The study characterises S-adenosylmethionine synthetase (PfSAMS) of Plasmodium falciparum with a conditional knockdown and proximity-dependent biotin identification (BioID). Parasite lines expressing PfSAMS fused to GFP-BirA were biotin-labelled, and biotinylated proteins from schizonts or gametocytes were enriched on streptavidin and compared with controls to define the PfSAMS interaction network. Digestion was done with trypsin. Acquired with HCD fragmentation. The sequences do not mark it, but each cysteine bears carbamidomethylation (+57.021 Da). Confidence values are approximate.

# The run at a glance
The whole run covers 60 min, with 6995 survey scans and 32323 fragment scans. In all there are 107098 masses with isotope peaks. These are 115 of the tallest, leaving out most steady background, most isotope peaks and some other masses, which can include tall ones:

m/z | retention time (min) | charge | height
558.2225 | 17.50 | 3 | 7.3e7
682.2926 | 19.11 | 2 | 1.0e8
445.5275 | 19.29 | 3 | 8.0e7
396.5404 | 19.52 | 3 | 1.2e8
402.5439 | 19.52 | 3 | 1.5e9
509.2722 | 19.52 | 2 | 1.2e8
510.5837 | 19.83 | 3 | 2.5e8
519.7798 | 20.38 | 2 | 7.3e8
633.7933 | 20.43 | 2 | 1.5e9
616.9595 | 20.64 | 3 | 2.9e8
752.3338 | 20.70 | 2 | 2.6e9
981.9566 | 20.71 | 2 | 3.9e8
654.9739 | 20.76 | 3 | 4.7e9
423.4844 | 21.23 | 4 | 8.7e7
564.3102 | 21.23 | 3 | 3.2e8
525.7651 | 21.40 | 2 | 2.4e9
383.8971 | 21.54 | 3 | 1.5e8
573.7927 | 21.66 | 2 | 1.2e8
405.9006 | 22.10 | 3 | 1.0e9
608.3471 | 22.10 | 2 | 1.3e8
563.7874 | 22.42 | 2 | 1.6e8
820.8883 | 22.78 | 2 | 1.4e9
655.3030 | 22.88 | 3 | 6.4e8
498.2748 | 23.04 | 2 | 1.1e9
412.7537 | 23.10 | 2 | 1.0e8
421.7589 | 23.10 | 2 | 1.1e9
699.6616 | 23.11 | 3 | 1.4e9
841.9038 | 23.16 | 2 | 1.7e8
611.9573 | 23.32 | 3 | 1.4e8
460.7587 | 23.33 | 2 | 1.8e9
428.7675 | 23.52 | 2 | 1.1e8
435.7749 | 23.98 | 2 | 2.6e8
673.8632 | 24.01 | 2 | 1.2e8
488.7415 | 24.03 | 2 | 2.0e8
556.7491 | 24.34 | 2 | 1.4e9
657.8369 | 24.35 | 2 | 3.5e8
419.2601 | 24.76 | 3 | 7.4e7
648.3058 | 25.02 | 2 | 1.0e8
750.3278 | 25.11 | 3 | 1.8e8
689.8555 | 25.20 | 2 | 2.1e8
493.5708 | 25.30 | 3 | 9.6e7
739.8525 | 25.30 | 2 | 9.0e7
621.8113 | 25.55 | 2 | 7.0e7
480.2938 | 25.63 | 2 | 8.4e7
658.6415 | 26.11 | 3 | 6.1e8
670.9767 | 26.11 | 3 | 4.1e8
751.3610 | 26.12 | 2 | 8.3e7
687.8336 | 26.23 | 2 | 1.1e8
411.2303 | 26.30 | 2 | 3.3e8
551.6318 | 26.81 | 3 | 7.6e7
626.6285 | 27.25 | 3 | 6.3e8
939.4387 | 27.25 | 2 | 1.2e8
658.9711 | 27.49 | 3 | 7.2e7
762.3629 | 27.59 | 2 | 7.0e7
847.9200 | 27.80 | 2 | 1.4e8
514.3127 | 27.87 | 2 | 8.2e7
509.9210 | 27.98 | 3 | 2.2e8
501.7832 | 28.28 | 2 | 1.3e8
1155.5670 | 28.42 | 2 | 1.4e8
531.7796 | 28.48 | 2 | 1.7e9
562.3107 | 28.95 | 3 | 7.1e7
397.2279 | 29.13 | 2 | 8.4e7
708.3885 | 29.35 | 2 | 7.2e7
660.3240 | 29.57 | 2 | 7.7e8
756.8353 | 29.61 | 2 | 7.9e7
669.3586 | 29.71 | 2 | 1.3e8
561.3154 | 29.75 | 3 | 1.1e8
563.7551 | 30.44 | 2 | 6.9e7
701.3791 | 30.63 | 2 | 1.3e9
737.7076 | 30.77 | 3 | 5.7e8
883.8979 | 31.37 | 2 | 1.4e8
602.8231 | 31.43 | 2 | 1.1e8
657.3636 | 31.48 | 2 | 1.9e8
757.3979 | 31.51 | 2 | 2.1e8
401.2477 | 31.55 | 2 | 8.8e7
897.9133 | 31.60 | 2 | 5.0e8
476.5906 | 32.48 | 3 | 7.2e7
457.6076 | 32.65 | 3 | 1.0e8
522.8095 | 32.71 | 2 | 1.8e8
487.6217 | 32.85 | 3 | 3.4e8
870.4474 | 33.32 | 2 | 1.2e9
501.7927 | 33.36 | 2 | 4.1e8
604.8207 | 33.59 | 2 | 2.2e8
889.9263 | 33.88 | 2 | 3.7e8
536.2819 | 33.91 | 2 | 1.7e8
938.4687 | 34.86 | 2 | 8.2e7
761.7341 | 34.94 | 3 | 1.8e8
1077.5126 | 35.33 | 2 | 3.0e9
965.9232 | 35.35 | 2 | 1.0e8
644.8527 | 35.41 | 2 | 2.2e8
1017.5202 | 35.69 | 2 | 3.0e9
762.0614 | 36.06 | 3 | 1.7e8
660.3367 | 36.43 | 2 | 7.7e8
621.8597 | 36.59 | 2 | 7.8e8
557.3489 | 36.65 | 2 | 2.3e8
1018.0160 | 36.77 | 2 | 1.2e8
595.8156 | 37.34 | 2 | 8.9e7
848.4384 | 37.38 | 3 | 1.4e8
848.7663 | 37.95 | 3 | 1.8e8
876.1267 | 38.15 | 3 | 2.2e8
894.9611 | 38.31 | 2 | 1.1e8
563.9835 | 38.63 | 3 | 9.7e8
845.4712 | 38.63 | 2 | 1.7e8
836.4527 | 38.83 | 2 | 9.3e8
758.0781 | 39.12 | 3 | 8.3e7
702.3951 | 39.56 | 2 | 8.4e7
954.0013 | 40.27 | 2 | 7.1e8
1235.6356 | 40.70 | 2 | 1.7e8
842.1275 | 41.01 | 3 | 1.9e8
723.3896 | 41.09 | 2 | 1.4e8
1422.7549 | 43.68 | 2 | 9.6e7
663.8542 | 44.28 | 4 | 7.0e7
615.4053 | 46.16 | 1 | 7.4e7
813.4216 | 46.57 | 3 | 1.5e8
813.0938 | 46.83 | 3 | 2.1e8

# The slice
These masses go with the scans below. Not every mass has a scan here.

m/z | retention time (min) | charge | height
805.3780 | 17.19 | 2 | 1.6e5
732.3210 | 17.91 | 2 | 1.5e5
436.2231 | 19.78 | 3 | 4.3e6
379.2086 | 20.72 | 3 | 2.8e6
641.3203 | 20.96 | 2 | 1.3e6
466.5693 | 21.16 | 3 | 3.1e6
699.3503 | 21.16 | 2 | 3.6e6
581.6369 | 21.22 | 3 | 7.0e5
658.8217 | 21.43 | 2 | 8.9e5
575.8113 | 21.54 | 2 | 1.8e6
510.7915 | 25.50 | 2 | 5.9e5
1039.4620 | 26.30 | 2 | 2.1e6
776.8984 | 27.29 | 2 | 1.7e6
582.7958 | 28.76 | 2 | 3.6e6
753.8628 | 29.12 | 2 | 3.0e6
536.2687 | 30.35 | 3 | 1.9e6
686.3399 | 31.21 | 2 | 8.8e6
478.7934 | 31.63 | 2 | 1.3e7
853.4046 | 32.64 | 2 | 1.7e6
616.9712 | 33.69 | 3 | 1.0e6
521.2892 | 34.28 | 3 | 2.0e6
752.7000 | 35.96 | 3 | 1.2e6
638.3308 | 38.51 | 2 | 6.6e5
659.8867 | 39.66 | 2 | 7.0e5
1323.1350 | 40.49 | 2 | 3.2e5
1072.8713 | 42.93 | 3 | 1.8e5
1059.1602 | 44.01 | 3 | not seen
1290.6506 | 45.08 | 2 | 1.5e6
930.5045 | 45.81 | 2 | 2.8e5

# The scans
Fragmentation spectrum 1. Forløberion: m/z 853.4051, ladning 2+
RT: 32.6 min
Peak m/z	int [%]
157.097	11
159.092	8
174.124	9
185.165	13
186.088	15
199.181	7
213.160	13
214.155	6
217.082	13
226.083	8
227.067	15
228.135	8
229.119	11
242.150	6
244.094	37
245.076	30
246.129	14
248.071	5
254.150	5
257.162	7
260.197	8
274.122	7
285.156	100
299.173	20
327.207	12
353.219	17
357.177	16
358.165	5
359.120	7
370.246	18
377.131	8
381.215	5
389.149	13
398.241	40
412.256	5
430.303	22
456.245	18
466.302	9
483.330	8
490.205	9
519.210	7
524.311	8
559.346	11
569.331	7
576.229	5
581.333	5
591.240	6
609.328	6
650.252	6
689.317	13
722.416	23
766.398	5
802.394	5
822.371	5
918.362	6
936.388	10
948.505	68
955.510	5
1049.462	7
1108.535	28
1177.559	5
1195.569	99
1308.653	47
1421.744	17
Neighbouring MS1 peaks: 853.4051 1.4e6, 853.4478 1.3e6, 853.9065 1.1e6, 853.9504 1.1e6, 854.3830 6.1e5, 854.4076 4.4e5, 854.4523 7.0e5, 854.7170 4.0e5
Proposed sequence: VLNELGLDTTCIDEN
Probability: 0.99
Fragment matches:
m/z 377.13: y3 +DEN
m/z 650.25: y5 +CI
m/z 213.16: b2 +VL
m/z 327.21: b3 +N
m/z 456.25: b4 +E
m/z 569.33: b5 +L
m/z 955.51: b9
m/z 244.09: y2-H2O
m/z 245.08: y2-NH3
m/z 359.12: y3-H2O
m/z 609.33: b6-NH3
m/z 722.42: b7-NH3
m/z 185.17: a2
Probably mixed in: VGQLISCPEYEGLIK (2+, m/z 853.45): b2 157.10, y2 260.20, b3 285.16, b4 398.24, y4 430.30, y5 559.35, y8 948.51, y9 1108.54, y10 1195.57, y11 1308.65, y12 1421.74

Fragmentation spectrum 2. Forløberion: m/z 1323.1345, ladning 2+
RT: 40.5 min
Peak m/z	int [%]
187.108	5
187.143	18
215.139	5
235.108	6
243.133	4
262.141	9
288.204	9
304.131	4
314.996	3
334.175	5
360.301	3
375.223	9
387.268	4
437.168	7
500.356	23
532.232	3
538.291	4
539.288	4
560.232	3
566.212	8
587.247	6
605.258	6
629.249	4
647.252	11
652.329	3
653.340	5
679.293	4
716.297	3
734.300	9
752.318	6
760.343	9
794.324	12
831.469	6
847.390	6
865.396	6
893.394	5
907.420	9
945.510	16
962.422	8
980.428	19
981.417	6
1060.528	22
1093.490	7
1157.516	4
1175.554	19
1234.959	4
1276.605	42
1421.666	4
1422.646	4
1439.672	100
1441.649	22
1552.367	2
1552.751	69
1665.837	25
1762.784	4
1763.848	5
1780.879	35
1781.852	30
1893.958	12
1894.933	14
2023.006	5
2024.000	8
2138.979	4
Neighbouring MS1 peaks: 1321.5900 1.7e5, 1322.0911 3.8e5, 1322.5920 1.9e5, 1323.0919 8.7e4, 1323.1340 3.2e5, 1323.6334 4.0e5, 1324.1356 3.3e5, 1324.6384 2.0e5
Proposed sequence: SVFSSDELDIIYTDDNSEDLVLR
Probability: 0.99
Fragment matches:
m/z 288.20: y2 +LR
m/z 387.27: y3 +V
m/z 500.36: y4 +L
m/z 831.47: y7 +SED
m/z 945.51: y8 +N
m/z 1060.53: y9 +D
m/z 1175.55: y10 +D
m/z 1276.61: y11 +T
m/z 1439.67: y12 +Y
m/z 1552.75: y13 +I
m/z 1665.84: y14 +I
m/z 1780.88: y15 +D
m/z 1893.96: y16 +L
m/z 2023.01: y17 +E
m/z 187.11: b2 +SV
m/z 334.18: b3 +F
m/z 752.32: b7
m/z 865.40: b8 +L
m/z 980.43: b9 +D
m/z 1093.49: b10 +I
m/z 1421.67: y12-H2O
m/z 1422.65: y12-NH3
m/z 1763.85: y15-NH3
m/z 605.26: b6-H2O
m/z 734.30: b7-H2O
m/z 847.39: b8-H2O
m/z 962.42: b9-H2O
m/z 215.14: int EL-CO
m/z 235.11: int FS
m/z 243.13: int EL
m/z 437.17: int FSSD
m/z 2024.00: y17 M+1

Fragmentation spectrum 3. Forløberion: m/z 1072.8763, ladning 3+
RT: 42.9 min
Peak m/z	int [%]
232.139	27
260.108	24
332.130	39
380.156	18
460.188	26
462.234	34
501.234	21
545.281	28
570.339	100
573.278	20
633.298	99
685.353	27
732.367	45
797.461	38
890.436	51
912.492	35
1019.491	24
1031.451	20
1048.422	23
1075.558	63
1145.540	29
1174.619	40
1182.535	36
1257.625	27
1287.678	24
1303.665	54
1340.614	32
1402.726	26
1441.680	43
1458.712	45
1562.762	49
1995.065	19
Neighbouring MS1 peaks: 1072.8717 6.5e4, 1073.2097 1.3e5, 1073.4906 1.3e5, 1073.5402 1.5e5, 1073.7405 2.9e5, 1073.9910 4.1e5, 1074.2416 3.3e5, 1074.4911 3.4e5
Proposed sequence: SDCIVTAHFLLSNPVCVEVYDNLPQLGR
Probability: 0.90
Fragment matches:
m/z 232.14: y2 +GR
m/z 570.34: y5 +PQL
m/z 797.46: y7 +NL
m/z 912.49: y8 +D
m/z 1075.56: y9 +Y
m/z 1174.62: y10 +V
m/z 1303.67: y11 +E
m/z 1402.73: y12 +V
m/z 1562.76: y13 +C
m/z 1031.45: b9
m/z 1257.63: b11 +LL
m/z 1458.71: b13 +SN
m/z 1441.68: b13-NH3
m/z 260.11: int VC

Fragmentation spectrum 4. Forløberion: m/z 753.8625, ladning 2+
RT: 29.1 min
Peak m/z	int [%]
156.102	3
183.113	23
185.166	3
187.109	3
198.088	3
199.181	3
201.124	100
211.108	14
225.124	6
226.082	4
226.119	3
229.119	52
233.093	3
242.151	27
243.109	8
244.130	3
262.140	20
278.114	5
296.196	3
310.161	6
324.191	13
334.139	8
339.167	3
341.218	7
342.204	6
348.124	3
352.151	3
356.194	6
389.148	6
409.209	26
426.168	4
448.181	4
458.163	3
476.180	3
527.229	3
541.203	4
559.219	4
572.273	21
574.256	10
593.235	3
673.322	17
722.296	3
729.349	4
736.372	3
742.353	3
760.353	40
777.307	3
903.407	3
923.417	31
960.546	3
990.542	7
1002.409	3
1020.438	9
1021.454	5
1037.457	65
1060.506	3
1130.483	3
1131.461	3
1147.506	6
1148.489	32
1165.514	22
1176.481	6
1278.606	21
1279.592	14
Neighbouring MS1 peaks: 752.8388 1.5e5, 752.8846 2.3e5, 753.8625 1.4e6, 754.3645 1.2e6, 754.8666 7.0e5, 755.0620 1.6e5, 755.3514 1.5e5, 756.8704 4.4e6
Proposed sequence: EVLQNYSTYFDK
Probability: 0.99
Fragment matches:
m/z 262.14: y2 +DK
m/z 409.21: y3 +F
m/z 572.27: y4 +Y
m/z 673.32: y5 +T
m/z 760.35: y6 +S
m/z 923.42: y7 +Y
m/z 1037.46: y8 +N
m/z 1165.51: y9 +Q
m/z 1278.61: y10 +L
m/z 229.12: b2 +EV
m/z 342.20: b3 +L
m/z 244.13: y2-H2O
m/z 1020.44: y8-NH3
m/z 1147.51: y9-H2O
m/z 1148.49: y9-NH3
m/z 574.26: y9-H2O^2
m/z 211.11: b2-H2O
m/z 324.19: b3-H2O
m/z 201.12: a2
m/z 242.15: int LQ
m/z 243.11: int QN
m/z 278.11: int NY
m/z 334.14: int YST-H2O
m/z 341.22: int VLQ
m/z 352.15: int YST
m/z 356.19: int LQN
m/z 426.17: int YFD

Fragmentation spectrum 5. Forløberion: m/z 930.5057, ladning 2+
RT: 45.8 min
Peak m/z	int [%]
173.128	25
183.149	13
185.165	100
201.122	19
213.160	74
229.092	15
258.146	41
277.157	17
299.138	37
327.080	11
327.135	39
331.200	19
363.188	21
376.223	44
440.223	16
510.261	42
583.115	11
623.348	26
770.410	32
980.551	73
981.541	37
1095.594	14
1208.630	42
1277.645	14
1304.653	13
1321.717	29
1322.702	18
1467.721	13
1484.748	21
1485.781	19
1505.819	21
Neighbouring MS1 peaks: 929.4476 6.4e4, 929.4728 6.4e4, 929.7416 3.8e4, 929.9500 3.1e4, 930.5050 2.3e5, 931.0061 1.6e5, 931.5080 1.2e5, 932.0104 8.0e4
Proposed sequence: VIYYLNNPLFIFSEK
Probability: 0.99
Fragment matches:
m/z 363.19: y3 +SEK
m/z 510.26: y4 +F
m/z 623.35: y5 +I
m/z 770.41: y6 +F
m/z 980.55: y8 +PL
m/z 1208.63: y10 +NN
m/z 1321.72: y11 +L
m/z 213.16: b2 +VI
m/z 376.22: b3 +Y
m/z 258.15: y2-H2O
m/z 185.17: a2
m/z 229.09: int NN
m/z 277.16: int IY
m/z 299.14: int YY-CO
m/z 327.14: int YY

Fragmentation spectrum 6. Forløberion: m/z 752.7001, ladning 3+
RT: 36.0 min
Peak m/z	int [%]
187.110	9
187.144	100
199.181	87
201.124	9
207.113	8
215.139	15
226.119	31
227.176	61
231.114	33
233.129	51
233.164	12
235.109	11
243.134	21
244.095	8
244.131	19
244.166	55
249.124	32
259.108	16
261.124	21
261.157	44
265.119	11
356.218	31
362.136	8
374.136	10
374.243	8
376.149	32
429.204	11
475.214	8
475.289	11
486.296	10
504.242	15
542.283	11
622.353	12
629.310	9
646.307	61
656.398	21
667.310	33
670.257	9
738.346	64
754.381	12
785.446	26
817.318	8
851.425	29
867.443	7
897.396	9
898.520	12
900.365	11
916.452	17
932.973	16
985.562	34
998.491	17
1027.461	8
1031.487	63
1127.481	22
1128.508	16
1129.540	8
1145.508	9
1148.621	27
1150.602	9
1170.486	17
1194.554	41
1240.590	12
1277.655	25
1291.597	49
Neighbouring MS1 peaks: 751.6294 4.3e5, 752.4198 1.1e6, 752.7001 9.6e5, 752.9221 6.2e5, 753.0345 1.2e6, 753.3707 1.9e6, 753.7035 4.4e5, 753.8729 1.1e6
Proposed sequence: EFDPQGLDKDLFLAYNENK
Probability: 0.90
Fragment matches:
m/z 261.16: y2 +NK
m/z 504.24: y4 +NE
m/z 667.31: y5 +Y
m/z 738.35: y6 +A
m/z 851.43: y7 +L
m/z 998.49: y8 +F
m/z 932.97: y16^2
m/z 1145.51: b10
m/z 244.13: y2-NH3
m/z 259.11: b2-H2O
m/z 374.14: b3-H2O
m/z 1127.48: b10-H2O
m/z 1240.59: b11-H2O
m/z 249.12: a2
m/z 374.24: int LFL
Probably mixed in: ILEYSIEGIEIPK (2+, m/z 752.42): b2 227.18, y2 244.17, b3 356.22, y4 486.30, y6 656.40, y7 785.45, y8 898.52, y9 985.56, y10 1148.62, y11 1277.66

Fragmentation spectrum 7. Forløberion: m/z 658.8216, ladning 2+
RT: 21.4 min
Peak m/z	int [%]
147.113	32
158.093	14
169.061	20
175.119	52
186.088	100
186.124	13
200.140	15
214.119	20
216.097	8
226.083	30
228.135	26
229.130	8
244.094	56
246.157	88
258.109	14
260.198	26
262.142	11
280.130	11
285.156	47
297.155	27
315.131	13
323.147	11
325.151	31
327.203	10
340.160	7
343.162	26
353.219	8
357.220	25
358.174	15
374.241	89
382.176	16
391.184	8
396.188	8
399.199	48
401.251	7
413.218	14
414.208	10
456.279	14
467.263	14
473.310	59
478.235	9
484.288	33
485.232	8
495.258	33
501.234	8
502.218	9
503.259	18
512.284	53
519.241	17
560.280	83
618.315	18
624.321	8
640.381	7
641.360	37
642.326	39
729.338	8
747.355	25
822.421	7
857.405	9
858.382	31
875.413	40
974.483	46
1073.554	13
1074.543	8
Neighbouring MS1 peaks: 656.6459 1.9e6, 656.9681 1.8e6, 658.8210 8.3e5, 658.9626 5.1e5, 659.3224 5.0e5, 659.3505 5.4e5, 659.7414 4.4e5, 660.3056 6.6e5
Proposed sequence: ENVVQEVQEDK
Probability: 0.99
Fragment matches:
m/z 147.11: y1 +K
m/z 262.14: y2 +D
m/z 391.18: y3 +E
m/z 519.24: y4 +Q
m/z 618.32: y5 +V
m/z 747.36: y6 +E
m/z 875.41: y7 +Q
m/z 974.48: y8 +V
m/z 1073.55: y9 +V
m/z 244.09: b2 +EN
m/z 343.16: b3 +V
m/z 501.23: y4-H2O
m/z 502.22: y4-NH3
m/z 729.34: y6-H2O
m/z 857.41: y7-H2O
m/z 858.38: y7-NH3
m/z 226.08: b2-H2O
m/z 325.15: b3-H2O
m/z 216.10: a2
m/z 327.20: int VVQ

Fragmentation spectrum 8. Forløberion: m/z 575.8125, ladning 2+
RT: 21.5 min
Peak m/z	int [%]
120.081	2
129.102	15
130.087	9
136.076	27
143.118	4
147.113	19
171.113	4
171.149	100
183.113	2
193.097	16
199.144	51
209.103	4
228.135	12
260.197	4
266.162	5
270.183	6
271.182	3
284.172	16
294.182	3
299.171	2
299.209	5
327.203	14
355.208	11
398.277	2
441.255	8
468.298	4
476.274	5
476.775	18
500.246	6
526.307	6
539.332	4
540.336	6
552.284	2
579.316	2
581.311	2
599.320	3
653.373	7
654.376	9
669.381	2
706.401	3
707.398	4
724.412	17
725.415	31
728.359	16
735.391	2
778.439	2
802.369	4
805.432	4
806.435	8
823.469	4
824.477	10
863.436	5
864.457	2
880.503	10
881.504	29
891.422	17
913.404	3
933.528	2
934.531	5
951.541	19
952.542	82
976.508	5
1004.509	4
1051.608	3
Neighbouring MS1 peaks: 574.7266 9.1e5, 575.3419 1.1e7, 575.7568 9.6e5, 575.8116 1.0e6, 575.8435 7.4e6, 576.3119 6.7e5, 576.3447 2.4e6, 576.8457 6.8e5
Proposed sequence: RIDDVEYIK
Probability: 0.98
Fragment matches:
m/z 147.11: y1 +K
m/z 260.20: y2 +I
m/z 500.25: b4
m/z 599.32: b5 +V
m/z 728.36: b6 +E
m/z 891.42: b7 +Y
m/z 1004.51: b8 +I
m/z 129.10: y1-H2O
m/z 130.09: y1-NH3
m/z 976.51: y8-H2O
m/z 581.31: b5-H2O
m/z 136.08: Imm-Y

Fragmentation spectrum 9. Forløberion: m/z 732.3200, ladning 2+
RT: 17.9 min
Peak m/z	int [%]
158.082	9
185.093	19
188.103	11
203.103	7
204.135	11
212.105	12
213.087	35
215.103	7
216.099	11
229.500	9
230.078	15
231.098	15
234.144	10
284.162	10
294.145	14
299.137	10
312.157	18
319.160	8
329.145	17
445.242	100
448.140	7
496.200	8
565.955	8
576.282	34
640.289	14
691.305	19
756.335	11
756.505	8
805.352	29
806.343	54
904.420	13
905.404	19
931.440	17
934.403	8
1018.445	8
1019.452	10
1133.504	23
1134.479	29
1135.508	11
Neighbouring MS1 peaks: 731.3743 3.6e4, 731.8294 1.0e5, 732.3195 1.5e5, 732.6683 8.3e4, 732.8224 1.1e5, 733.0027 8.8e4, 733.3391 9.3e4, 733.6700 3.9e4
Proposed sequence: ETVDNVN[Deamidated]DMPNSK
Probability: 0.55
Next best: ETVDN[Deamidated]VNDMPNSK - 0.40
Fragment matches under the best match:
m/z 234.14: y2 +SK
m/z 445.24: y4 +PN
m/z 576.28: y5 +M
m/z 691.31: y6 +D
m/z 806.34: y7 +N[Deamidated]
m/z 905.40: y8 +V
m/z 1019.45: y9 +N
m/z 1134.48: y10 +D
m/z 231.10: b2 +ET
m/z 213.09: b2-H2O
m/z 312.16: b3-H2O
m/z 640.29: b6-H2O
m/z 203.10: a2
m/z 212.11: int PN
m/z 215.10: int VD
m/z 230.08: int DN
m/z 299.14: int PNS
m/z 329.15: int VDN

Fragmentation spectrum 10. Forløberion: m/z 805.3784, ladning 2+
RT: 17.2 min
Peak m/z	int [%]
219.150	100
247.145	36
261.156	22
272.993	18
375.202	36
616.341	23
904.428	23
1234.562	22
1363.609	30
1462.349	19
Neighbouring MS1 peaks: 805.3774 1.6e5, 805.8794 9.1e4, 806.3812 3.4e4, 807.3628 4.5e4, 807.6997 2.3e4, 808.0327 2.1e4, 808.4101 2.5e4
Proposed sequence: FVENDTSSNQLNNK
Probability: 0.90
Fragment matches:
m/z 261.16: y2 +NK
m/z 375.20: y3 +N
m/z 616.34: y5 +QL
m/z 1234.56: y11
m/z 1363.61: y12 +E
m/z 247.15: b2 +FV
m/z 219.15: a2

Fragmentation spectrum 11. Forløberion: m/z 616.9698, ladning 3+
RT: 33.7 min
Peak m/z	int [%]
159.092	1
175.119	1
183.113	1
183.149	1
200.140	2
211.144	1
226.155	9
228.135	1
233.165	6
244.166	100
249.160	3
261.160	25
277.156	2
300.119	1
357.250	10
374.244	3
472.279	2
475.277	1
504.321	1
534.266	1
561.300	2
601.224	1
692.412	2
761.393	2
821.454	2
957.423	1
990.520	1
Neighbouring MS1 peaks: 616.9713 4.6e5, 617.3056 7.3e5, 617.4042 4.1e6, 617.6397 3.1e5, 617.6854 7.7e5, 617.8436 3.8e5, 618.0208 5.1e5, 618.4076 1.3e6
Proposed sequence: QVFPSDWDINIYSHK
Probability: 0.60
Next best: something else - 0.40
Fragment matches:
m/z 534.27: y4
m/z 761.39: y6 +NI
m/z 228.14: b2 +QV
m/z 957.42: b8-H2O
m/z 200.14: a2
m/z 159.09: Imm-W

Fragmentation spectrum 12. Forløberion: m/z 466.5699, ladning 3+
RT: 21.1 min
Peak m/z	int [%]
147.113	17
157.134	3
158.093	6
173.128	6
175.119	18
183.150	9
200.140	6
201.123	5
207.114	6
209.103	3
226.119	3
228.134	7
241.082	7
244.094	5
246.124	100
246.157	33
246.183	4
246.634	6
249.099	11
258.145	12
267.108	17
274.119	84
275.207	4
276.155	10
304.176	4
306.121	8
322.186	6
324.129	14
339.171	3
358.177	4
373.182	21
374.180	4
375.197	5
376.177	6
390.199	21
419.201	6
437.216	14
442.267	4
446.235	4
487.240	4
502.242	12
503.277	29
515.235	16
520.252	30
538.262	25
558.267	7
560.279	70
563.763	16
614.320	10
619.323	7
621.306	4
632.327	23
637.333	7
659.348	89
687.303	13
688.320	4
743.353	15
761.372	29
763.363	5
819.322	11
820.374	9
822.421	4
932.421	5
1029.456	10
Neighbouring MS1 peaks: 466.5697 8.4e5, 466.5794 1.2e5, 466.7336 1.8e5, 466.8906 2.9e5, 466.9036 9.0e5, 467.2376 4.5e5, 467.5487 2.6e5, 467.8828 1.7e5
Proposed sequence: EHGITVEELNEK
Probability: 0.99
Fragment matches:
m/z 147.11: y1 +K
m/z 276.16: y2 +E
m/z 390.20: y3 +N
m/z 503.28: y4 +L
m/z 632.33: y5 +E
m/z 761.37: y6 +E
m/z 267.11: b2 +EH
m/z 324.13: b3 +G
m/z 437.22: b4 +I
m/z 538.26: b5 +T
m/z 637.33: b6 +V
m/z 258.15: y2-H2O
m/z 614.32: y5-H2O
m/z 743.35: y6-H2O
m/z 249.10: b2-H2O
m/z 306.12: b3-H2O
m/z 419.20: b4-H2O
m/z 520.25: b5-H2O
m/z 619.32: b6-H2O

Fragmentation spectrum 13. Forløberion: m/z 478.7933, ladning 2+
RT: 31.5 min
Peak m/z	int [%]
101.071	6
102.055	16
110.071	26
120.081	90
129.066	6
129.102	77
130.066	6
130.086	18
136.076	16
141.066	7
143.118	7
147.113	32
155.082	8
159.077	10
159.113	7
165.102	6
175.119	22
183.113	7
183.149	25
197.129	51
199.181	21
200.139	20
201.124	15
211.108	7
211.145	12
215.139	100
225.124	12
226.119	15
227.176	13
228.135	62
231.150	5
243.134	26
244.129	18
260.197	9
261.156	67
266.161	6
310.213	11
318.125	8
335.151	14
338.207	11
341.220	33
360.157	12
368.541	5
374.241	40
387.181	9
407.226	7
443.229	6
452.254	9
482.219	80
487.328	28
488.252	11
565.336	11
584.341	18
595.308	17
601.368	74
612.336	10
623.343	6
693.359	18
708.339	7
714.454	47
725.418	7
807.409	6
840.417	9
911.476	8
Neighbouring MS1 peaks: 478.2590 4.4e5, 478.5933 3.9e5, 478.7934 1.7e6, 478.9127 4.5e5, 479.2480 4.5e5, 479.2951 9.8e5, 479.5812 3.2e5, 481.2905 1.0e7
Proposed sequence: ELINLLNK
Probability: 0.98
Fragment matches:
m/z 147.11: y1 +K
m/z 261.16: y2 +N
m/z 374.24: y3 +L
m/z 487.33: y4 +L
m/z 601.37: y5 +N
m/z 714.45: y6 +I
m/z 243.13: b2 +EL
m/z 129.10: y1-H2O
m/z 130.09: y1-NH3
m/z 244.13: y2-NH3
m/z 584.34: y5-NH3
m/z 225.12: b2-H2O
m/z 338.21: b3-H2O
m/z 452.25: b4-H2O
m/z 565.34: b5-H2O
m/z 102.06: a1
m/z 215.14: a2
m/z 341.22: int LIN

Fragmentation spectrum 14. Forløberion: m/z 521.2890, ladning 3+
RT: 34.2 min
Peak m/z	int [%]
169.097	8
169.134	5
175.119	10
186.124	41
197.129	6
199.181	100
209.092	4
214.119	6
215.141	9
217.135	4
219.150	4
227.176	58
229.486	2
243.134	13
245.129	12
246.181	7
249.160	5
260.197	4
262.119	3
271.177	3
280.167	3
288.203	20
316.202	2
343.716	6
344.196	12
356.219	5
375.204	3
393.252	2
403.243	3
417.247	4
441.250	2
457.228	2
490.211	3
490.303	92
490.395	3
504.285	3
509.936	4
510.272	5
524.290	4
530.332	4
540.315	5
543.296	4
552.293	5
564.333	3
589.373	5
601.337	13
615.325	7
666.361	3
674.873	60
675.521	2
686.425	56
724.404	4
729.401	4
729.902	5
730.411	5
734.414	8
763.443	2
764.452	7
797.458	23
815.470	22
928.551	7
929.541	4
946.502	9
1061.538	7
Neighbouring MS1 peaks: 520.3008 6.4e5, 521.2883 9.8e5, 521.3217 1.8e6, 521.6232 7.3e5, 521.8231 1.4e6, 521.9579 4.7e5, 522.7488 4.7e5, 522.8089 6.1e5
Proposed sequence: NVFVRPDGFLEIR
Probability: 0.99
Fragment matches:
m/z 175.12: y1 +R
m/z 288.20: y2 +I
m/z 417.25: y3 +E
m/z 530.33: y4 +L
m/z 734.41: y6 +GF
m/z 946.50: y8 +PD
m/z 601.34: y10^2 +VR
m/z 674.87: y11^2 +F
m/z 724.40: y12^2 +V
m/z 214.12: b2 +NV
m/z 271.18: y2-NH3
m/z 543.30: y9-NH3^2
m/z 666.36: y11-NH3^2
m/z 186.12: a2
m/z 403.24: int FVR
Probably mixed in: LLEPVPFVK (2+, m/z 521.32): b2 227.18, y2 246.18, b3 356.22, y3 393.25, y4 490.30, y5 589.37, y6 686.43, y7 815.47, y8 928.55

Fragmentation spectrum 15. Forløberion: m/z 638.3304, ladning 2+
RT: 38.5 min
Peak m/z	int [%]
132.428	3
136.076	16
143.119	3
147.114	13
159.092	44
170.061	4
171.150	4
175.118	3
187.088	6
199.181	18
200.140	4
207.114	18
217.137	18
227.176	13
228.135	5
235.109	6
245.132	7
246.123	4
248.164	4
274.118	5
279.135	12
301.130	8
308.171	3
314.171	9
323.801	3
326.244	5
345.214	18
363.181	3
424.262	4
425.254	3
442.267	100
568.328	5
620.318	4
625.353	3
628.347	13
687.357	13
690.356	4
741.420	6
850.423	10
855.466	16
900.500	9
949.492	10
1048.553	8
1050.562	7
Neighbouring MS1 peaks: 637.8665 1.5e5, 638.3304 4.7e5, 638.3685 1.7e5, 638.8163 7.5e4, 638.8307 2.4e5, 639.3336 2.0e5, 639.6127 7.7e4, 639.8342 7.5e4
Proposed sequence: FSWNLWPPTK
Probability: 0.99
Fragment matches:
m/z 147.11: y1 +K
m/z 248.16: y2 +T
m/z 345.21: y3 +P
m/z 442.27: y4 +P
m/z 628.35: y5 +W
m/z 741.42: y6 +L
m/z 855.47: y7 +N
m/z 235.11: b2 +FS
m/z 424.26: y4-H2O
m/z 207.11: a2
m/z 200.14: int NL-CO
m/z 228.14: int NL
m/z 246.12: int SW-CO
m/z 274.12: int SW
m/z 301.13: int WN
m/z 159.09: Imm-W

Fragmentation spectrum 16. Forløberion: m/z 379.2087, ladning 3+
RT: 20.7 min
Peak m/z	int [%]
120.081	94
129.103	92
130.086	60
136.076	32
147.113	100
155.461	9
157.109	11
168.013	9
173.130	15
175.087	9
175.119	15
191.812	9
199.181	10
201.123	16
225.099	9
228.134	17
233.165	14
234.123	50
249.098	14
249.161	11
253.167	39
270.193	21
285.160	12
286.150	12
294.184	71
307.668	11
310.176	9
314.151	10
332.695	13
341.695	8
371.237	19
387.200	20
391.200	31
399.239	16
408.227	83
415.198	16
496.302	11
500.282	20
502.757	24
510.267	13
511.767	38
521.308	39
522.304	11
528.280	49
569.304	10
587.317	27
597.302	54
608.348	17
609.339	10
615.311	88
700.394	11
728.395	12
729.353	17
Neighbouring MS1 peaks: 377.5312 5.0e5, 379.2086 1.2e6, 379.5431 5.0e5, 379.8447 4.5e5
Proposed sequence: IREESLNFK
Probability: 0.99
Fragment matches:
m/z 147.11: y1 +K
m/z 294.18: y2 +F
m/z 408.23: y3 +N
m/z 521.31: y4 +L
m/z 608.35: y5 +S
m/z 511.77: y8^2 +REE
m/z 270.19: b2 +IR
m/z 399.24: b3 +E
m/z 528.28: b4 +E
m/z 615.31: b5 +S
m/z 728.40: b6 +L
m/z 129.10: y1-H2O
m/z 130.09: y1-NH3
m/z 391.20: y3-NH3
m/z 502.76: y8-H2O^2
m/z 253.17: b2-NH3
m/z 510.27: b4-H2O
m/z 597.30: b5-H2O
m/z 371.24: a3
m/z 500.28: a4
m/z 587.32: a5
m/z 173.13: int SL-CO
m/z 201.12: int SL
m/z 228.13: int LN
m/z 286.15: int RE
m/z 415.20: int REE
m/z 120.08: Imm-F

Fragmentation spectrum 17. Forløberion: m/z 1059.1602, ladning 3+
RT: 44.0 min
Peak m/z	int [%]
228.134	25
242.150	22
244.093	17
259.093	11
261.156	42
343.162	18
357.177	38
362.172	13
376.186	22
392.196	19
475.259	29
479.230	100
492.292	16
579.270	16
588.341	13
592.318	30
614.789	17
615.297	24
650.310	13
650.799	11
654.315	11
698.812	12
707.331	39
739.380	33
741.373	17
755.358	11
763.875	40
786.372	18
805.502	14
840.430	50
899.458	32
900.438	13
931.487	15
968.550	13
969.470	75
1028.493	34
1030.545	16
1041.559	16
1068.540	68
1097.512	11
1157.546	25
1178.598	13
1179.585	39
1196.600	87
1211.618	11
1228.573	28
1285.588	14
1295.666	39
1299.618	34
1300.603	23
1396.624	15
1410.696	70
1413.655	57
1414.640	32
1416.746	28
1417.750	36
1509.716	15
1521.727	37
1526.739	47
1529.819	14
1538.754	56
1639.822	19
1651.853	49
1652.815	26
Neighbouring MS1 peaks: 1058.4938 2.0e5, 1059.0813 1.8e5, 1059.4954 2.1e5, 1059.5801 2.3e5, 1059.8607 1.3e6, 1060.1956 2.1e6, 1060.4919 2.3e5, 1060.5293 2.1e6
Proposed sequence: MDTEIPIDHNIYEDYDNEYSLLGFLR
Probability: 0.60
Next best: something else - 0.40
Fragment matches:
m/z 492.29: y4
m/z 805.50: y7 +SLL
m/z 968.55: y8 +Y
m/z 1211.62: y10 +NE
m/z 786.37: b13^2
m/z 475.26: y4-NH3
m/z 588.34: y5-NH3
Probably mixed in: IKEEDGNIEEAANILQDVQVETFISMNK (3+, m/z 1059.86): y2 261.16, y3 392.20, y4 479.23, b5 615.30, y6 739.38, y7 840.43, y8 969.47, b9 1028.49, y9 1068.54, y10 1196.60, b11 1228.57, y11 1295.67, y12 1410.70, b13 1413.66, b14 1526.74, y13 1538.75, b15 1639.82

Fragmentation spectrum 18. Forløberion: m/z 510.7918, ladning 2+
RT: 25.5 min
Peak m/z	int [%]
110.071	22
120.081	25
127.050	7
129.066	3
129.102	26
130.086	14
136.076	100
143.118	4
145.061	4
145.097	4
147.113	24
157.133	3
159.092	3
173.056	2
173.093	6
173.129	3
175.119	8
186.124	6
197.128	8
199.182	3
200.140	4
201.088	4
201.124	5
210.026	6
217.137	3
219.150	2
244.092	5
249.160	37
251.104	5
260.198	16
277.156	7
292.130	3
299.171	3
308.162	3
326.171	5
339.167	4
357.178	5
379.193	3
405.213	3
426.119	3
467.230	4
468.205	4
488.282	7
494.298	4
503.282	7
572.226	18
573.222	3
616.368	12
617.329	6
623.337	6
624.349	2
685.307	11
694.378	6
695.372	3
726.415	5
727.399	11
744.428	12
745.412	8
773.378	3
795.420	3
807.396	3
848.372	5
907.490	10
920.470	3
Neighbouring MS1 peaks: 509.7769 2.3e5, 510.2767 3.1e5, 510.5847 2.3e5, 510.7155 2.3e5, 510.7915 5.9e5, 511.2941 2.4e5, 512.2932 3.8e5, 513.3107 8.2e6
Proposed sequence: LYQLNEIK
Probability: 0.99
Fragment matches:
m/z 147.11: y1 +K
m/z 260.20: y2 +I
m/z 503.28: y4 +NE
m/z 616.37: y5 +L
m/z 744.43: y6 +Q
m/z 907.49: y7 +Y
m/z 277.16: b2 +LY
m/z 405.21: b3 +Q
m/z 129.10: y1-H2O
m/z 130.09: y1-NH3
m/z 726.42: y6-H2O
m/z 727.40: y6-NH3
m/z 249.16: a2
m/z 244.09: int NE
m/z 292.13: int YQ
m/z 339.17: int LNE-H2O
m/z 357.18: int LNE
m/z 136.08: Imm-Y

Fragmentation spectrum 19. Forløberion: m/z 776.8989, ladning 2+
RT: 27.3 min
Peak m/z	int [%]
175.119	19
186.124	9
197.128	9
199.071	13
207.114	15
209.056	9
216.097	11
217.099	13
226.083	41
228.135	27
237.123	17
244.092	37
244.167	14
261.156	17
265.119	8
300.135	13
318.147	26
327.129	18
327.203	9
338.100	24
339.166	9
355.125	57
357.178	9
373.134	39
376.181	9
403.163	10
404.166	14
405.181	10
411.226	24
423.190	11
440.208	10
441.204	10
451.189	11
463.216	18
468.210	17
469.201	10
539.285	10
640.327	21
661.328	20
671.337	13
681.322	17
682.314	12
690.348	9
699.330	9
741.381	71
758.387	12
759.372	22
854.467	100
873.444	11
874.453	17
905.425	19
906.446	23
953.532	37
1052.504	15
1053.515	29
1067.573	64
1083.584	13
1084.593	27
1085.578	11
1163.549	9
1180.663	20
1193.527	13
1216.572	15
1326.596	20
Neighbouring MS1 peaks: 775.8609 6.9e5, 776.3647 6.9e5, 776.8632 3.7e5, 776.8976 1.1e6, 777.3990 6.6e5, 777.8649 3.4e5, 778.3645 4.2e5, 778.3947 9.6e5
Proposed sequence: ENELNVITTQTYK
Probability: 0.99
Fragment matches:
m/z 411.23: y3 +TYK
m/z 539.29: y4 +Q
m/z 640.33: y5 +T
m/z 741.38: y6 +T
m/z 854.47: y7 +I
m/z 953.53: y8 +V
m/z 1067.57: y9 +N
m/z 1180.66: y10 +L
m/z 244.09: b2 +EN
m/z 373.13: b3 +E
m/z 699.33: b6 +LNV
m/z 226.08: b2-H2O
m/z 355.13: b3-H2O
m/z 468.21: b4-H2O
m/z 469.20: b4-NH3
m/z 681.32: b6-H2O
m/z 682.31: b6-NH3
m/z 216.10: a2
m/z 671.34: a6
m/z 228.14: int LN
m/z 237.12: int TY-CO
m/z 265.12: int TY
m/z 327.20: int LNV
m/z 339.17: int NEL-H2O
m/z 357.18: int NEL

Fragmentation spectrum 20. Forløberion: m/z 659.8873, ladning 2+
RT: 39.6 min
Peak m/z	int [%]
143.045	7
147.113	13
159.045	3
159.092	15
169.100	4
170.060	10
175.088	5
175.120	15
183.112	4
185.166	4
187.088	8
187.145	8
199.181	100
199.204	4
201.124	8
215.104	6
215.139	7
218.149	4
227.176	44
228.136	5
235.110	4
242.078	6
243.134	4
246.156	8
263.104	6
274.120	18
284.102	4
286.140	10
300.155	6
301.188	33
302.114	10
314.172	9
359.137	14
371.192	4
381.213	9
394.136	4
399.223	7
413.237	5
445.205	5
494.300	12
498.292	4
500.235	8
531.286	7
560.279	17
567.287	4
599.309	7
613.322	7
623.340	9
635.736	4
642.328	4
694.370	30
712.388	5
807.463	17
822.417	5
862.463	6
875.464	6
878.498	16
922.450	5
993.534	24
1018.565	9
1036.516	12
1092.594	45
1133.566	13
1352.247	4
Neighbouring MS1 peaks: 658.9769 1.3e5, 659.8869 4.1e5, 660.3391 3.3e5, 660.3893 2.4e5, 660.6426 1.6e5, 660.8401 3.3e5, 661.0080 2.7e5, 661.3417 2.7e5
Proposed sequence: LIVDAIAELYAK
Probability: 0.99
Fragment matches:
m/z 147.11: y1 +K
m/z 218.15: y2 +A
m/z 381.21: y3 +Y
m/z 494.30: y4 +L
m/z 623.34: y5 +E
m/z 694.37: y6 +A
m/z 807.46: y7 +I
m/z 878.50: y8 +A
m/z 993.53: y9 +D
m/z 1092.59: y10 +V
m/z 227.18: b2 +LI
m/z 201.12: y2-NH3
m/z 199.18: a2
m/z 215.10: int VD
m/z 215.14: int EL-CO
m/z 235.11: int YA
m/z 243.13: int EL
m/z 286.14: int VDA
m/z 300.16: int DAI
m/z 314.17: int IAE
m/z 371.19: int DAIA
m/z 399.22: int IVDA

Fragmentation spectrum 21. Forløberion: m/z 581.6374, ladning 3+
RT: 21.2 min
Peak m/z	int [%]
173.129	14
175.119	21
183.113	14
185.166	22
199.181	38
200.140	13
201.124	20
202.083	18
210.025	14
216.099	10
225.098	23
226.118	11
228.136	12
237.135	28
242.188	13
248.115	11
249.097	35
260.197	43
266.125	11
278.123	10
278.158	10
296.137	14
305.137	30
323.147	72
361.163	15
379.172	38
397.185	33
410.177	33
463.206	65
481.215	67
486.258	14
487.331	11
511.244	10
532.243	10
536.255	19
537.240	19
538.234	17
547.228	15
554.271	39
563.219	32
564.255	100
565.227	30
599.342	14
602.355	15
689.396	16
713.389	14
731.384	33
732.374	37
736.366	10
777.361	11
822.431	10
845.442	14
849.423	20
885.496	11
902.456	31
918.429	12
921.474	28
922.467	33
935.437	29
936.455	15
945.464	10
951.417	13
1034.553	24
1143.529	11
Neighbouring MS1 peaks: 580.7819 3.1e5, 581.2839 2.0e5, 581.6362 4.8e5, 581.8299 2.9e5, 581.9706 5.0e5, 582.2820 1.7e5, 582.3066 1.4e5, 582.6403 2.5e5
Proposed sequence: LDKELNQGNEDNIIK
Probability: 0.90
Fragment matches:
m/z 260.20: y2 +IK
m/z 487.33: y4 +NI
m/z 602.36: y5 +D
m/z 731.38: y6 +E
m/z 845.44: y7 +N
m/z 902.46: y8 +G
m/z 486.26: b4
m/z 599.34: b5 +L
m/z 713.39: b6 +N
m/z 242.19: y2-H2O
m/z 201.12: a2

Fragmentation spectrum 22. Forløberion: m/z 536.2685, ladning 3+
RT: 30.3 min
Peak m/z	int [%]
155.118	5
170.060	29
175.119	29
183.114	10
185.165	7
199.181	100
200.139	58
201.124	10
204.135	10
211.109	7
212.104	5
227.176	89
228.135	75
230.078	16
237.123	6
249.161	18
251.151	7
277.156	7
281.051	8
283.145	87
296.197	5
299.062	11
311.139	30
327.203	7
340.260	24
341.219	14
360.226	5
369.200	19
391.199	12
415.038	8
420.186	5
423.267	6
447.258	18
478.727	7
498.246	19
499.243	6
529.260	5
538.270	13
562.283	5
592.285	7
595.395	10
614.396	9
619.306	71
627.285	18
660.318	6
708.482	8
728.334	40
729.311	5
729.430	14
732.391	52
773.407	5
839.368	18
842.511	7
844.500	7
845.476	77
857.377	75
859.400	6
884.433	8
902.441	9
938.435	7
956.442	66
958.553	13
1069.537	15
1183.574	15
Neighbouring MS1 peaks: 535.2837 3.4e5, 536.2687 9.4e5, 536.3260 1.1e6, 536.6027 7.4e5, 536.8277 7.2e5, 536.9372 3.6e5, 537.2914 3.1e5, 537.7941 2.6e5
Proposed sequence: FYINIVETEEGHR
Probability: 0.99
Fragment matches:
m/z 175.12: y1 +R
m/z 369.20: y3 +GH
m/z 498.25: y4 +E
m/z 627.29: y5 +E
m/z 728.33: y6 +T
m/z 857.38: y7 +E
m/z 956.44: y8 +V
m/z 478.73: y8^2
m/z 1069.54: y9 +I
m/z 1183.57: y10 +N
m/z 592.29: y10^2
m/z 311.14: b2 +FY
m/z 538.27: b4 +IN
m/z 839.37: y7-H2O
m/z 420.19: y7-H2O^2
m/z 938.44: y8-H2O
m/z 283.15: a2
m/z 327.20: int NIV
m/z 341.22: int INI
m/z 391.20: int YIN

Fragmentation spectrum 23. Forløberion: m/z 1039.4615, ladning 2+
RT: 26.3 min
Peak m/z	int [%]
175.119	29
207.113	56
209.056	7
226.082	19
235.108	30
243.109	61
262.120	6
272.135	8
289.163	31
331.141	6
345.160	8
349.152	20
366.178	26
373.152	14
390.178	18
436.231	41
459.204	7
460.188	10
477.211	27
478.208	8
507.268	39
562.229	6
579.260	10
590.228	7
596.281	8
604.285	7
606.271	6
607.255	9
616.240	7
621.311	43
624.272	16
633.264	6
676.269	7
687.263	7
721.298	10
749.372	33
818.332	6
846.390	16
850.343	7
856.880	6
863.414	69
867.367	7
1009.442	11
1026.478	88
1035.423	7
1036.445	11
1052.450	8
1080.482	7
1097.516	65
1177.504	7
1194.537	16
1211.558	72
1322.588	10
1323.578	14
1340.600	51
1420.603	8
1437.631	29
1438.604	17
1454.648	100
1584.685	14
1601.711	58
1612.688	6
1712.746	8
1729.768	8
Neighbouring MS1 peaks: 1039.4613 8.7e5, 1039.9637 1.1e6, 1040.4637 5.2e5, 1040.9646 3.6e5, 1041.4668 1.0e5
Proposed sequence: SFNQFNENAYNQNAFNR
Probability: 0.99
Fragment matches:
m/z 175.12: y1 +R
m/z 289.16: y2 +N
m/z 436.23: y3 +F
m/z 507.27: y4 +A
m/z 621.31: y5 +N
m/z 749.37: y6 +Q
m/z 863.41: y7 +N
m/z 1026.48: y8 +Y
m/z 1097.52: y9 +A
m/z 1211.56: y10 +N
m/z 1340.60: y11 +E
m/z 1454.65: y12 +N
m/z 1601.71: y13 +F
m/z 1729.77: y14 +Q
m/z 235.11: b2 +SF
m/z 349.15: b3 +N
m/z 477.21: b4 +Q
m/z 867.37: b7 +FNE
m/z 1052.45: b9 +NA
m/z 272.14: y2-NH3
m/z 604.29: y5-NH3
m/z 846.39: y7-NH3
m/z 1009.44: y8-NH3
m/z 1080.48: y9-NH3
m/z 1194.54: y10-NH3
m/z 1322.59: y11-H2O
m/z 1323.58: y11-NH3
m/z 1584.69: y13-NH3
m/z 1712.75: y14-NH3
m/z 856.88: y14-NH3^2
m/z 331.14: b3-H2O
m/z 459.20: b4-H2O
m/z 460.19: b4-NH3
m/z 607.26: b5-NH3
m/z 721.30: b6-NH3
m/z 850.34: b7-NH3
m/z 1035.42: b9-NH3
m/z 207.11: a2
m/z 243.11: int NQ
m/z 262.12: int FN
m/z 390.18: int FNQ

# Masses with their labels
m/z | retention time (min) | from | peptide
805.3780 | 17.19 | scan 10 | FVENDTSSNQLNNK
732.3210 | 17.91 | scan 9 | ETVDNVN[Deamidated]DMPNSK (site uncertain)
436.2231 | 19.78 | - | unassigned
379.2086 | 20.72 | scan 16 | IREESLNFK
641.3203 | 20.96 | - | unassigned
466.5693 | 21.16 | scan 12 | EHGITVEELNEK
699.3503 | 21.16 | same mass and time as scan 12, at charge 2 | EHGITVEELNEK
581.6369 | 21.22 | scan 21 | LDKELNQGNEDNIIK
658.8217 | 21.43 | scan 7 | ENVVQEVQEDK
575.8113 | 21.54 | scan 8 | RIDDVEYIK
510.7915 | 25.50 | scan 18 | LYQLNEIK
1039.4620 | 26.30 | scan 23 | SFNQFNENAYNQNAFNR
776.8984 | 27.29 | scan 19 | ENELNVITTQTYK
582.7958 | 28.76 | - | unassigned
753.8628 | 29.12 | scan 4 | EVLQNYSTYFDK
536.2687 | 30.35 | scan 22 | FYINIVETEEGHR
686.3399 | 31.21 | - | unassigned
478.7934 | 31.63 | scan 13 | ELINLLNK
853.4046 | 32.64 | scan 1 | VLNELGLDTTCIDEN
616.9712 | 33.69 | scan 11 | QVFPSDWDINIYSHK (uncertain)
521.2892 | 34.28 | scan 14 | NVFVRPDGFLEIR
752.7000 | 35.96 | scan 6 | EFDPQGLDKDLFLAYNENK
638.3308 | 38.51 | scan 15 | FSWNLWPPTK
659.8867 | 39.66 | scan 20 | LIVDAIAELYAK
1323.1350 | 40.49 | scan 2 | SVFSSDELDIIYTDDNSEDLVLR
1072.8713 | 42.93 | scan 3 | SDCIVTAHFLLSNPVCVEVYDNLPQLGR
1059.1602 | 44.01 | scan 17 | MDTEIPIDHNIYEDYDNEYSLLGFLR (uncertain)
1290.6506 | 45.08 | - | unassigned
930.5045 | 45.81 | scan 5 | VIYYLNNPLFIFSEK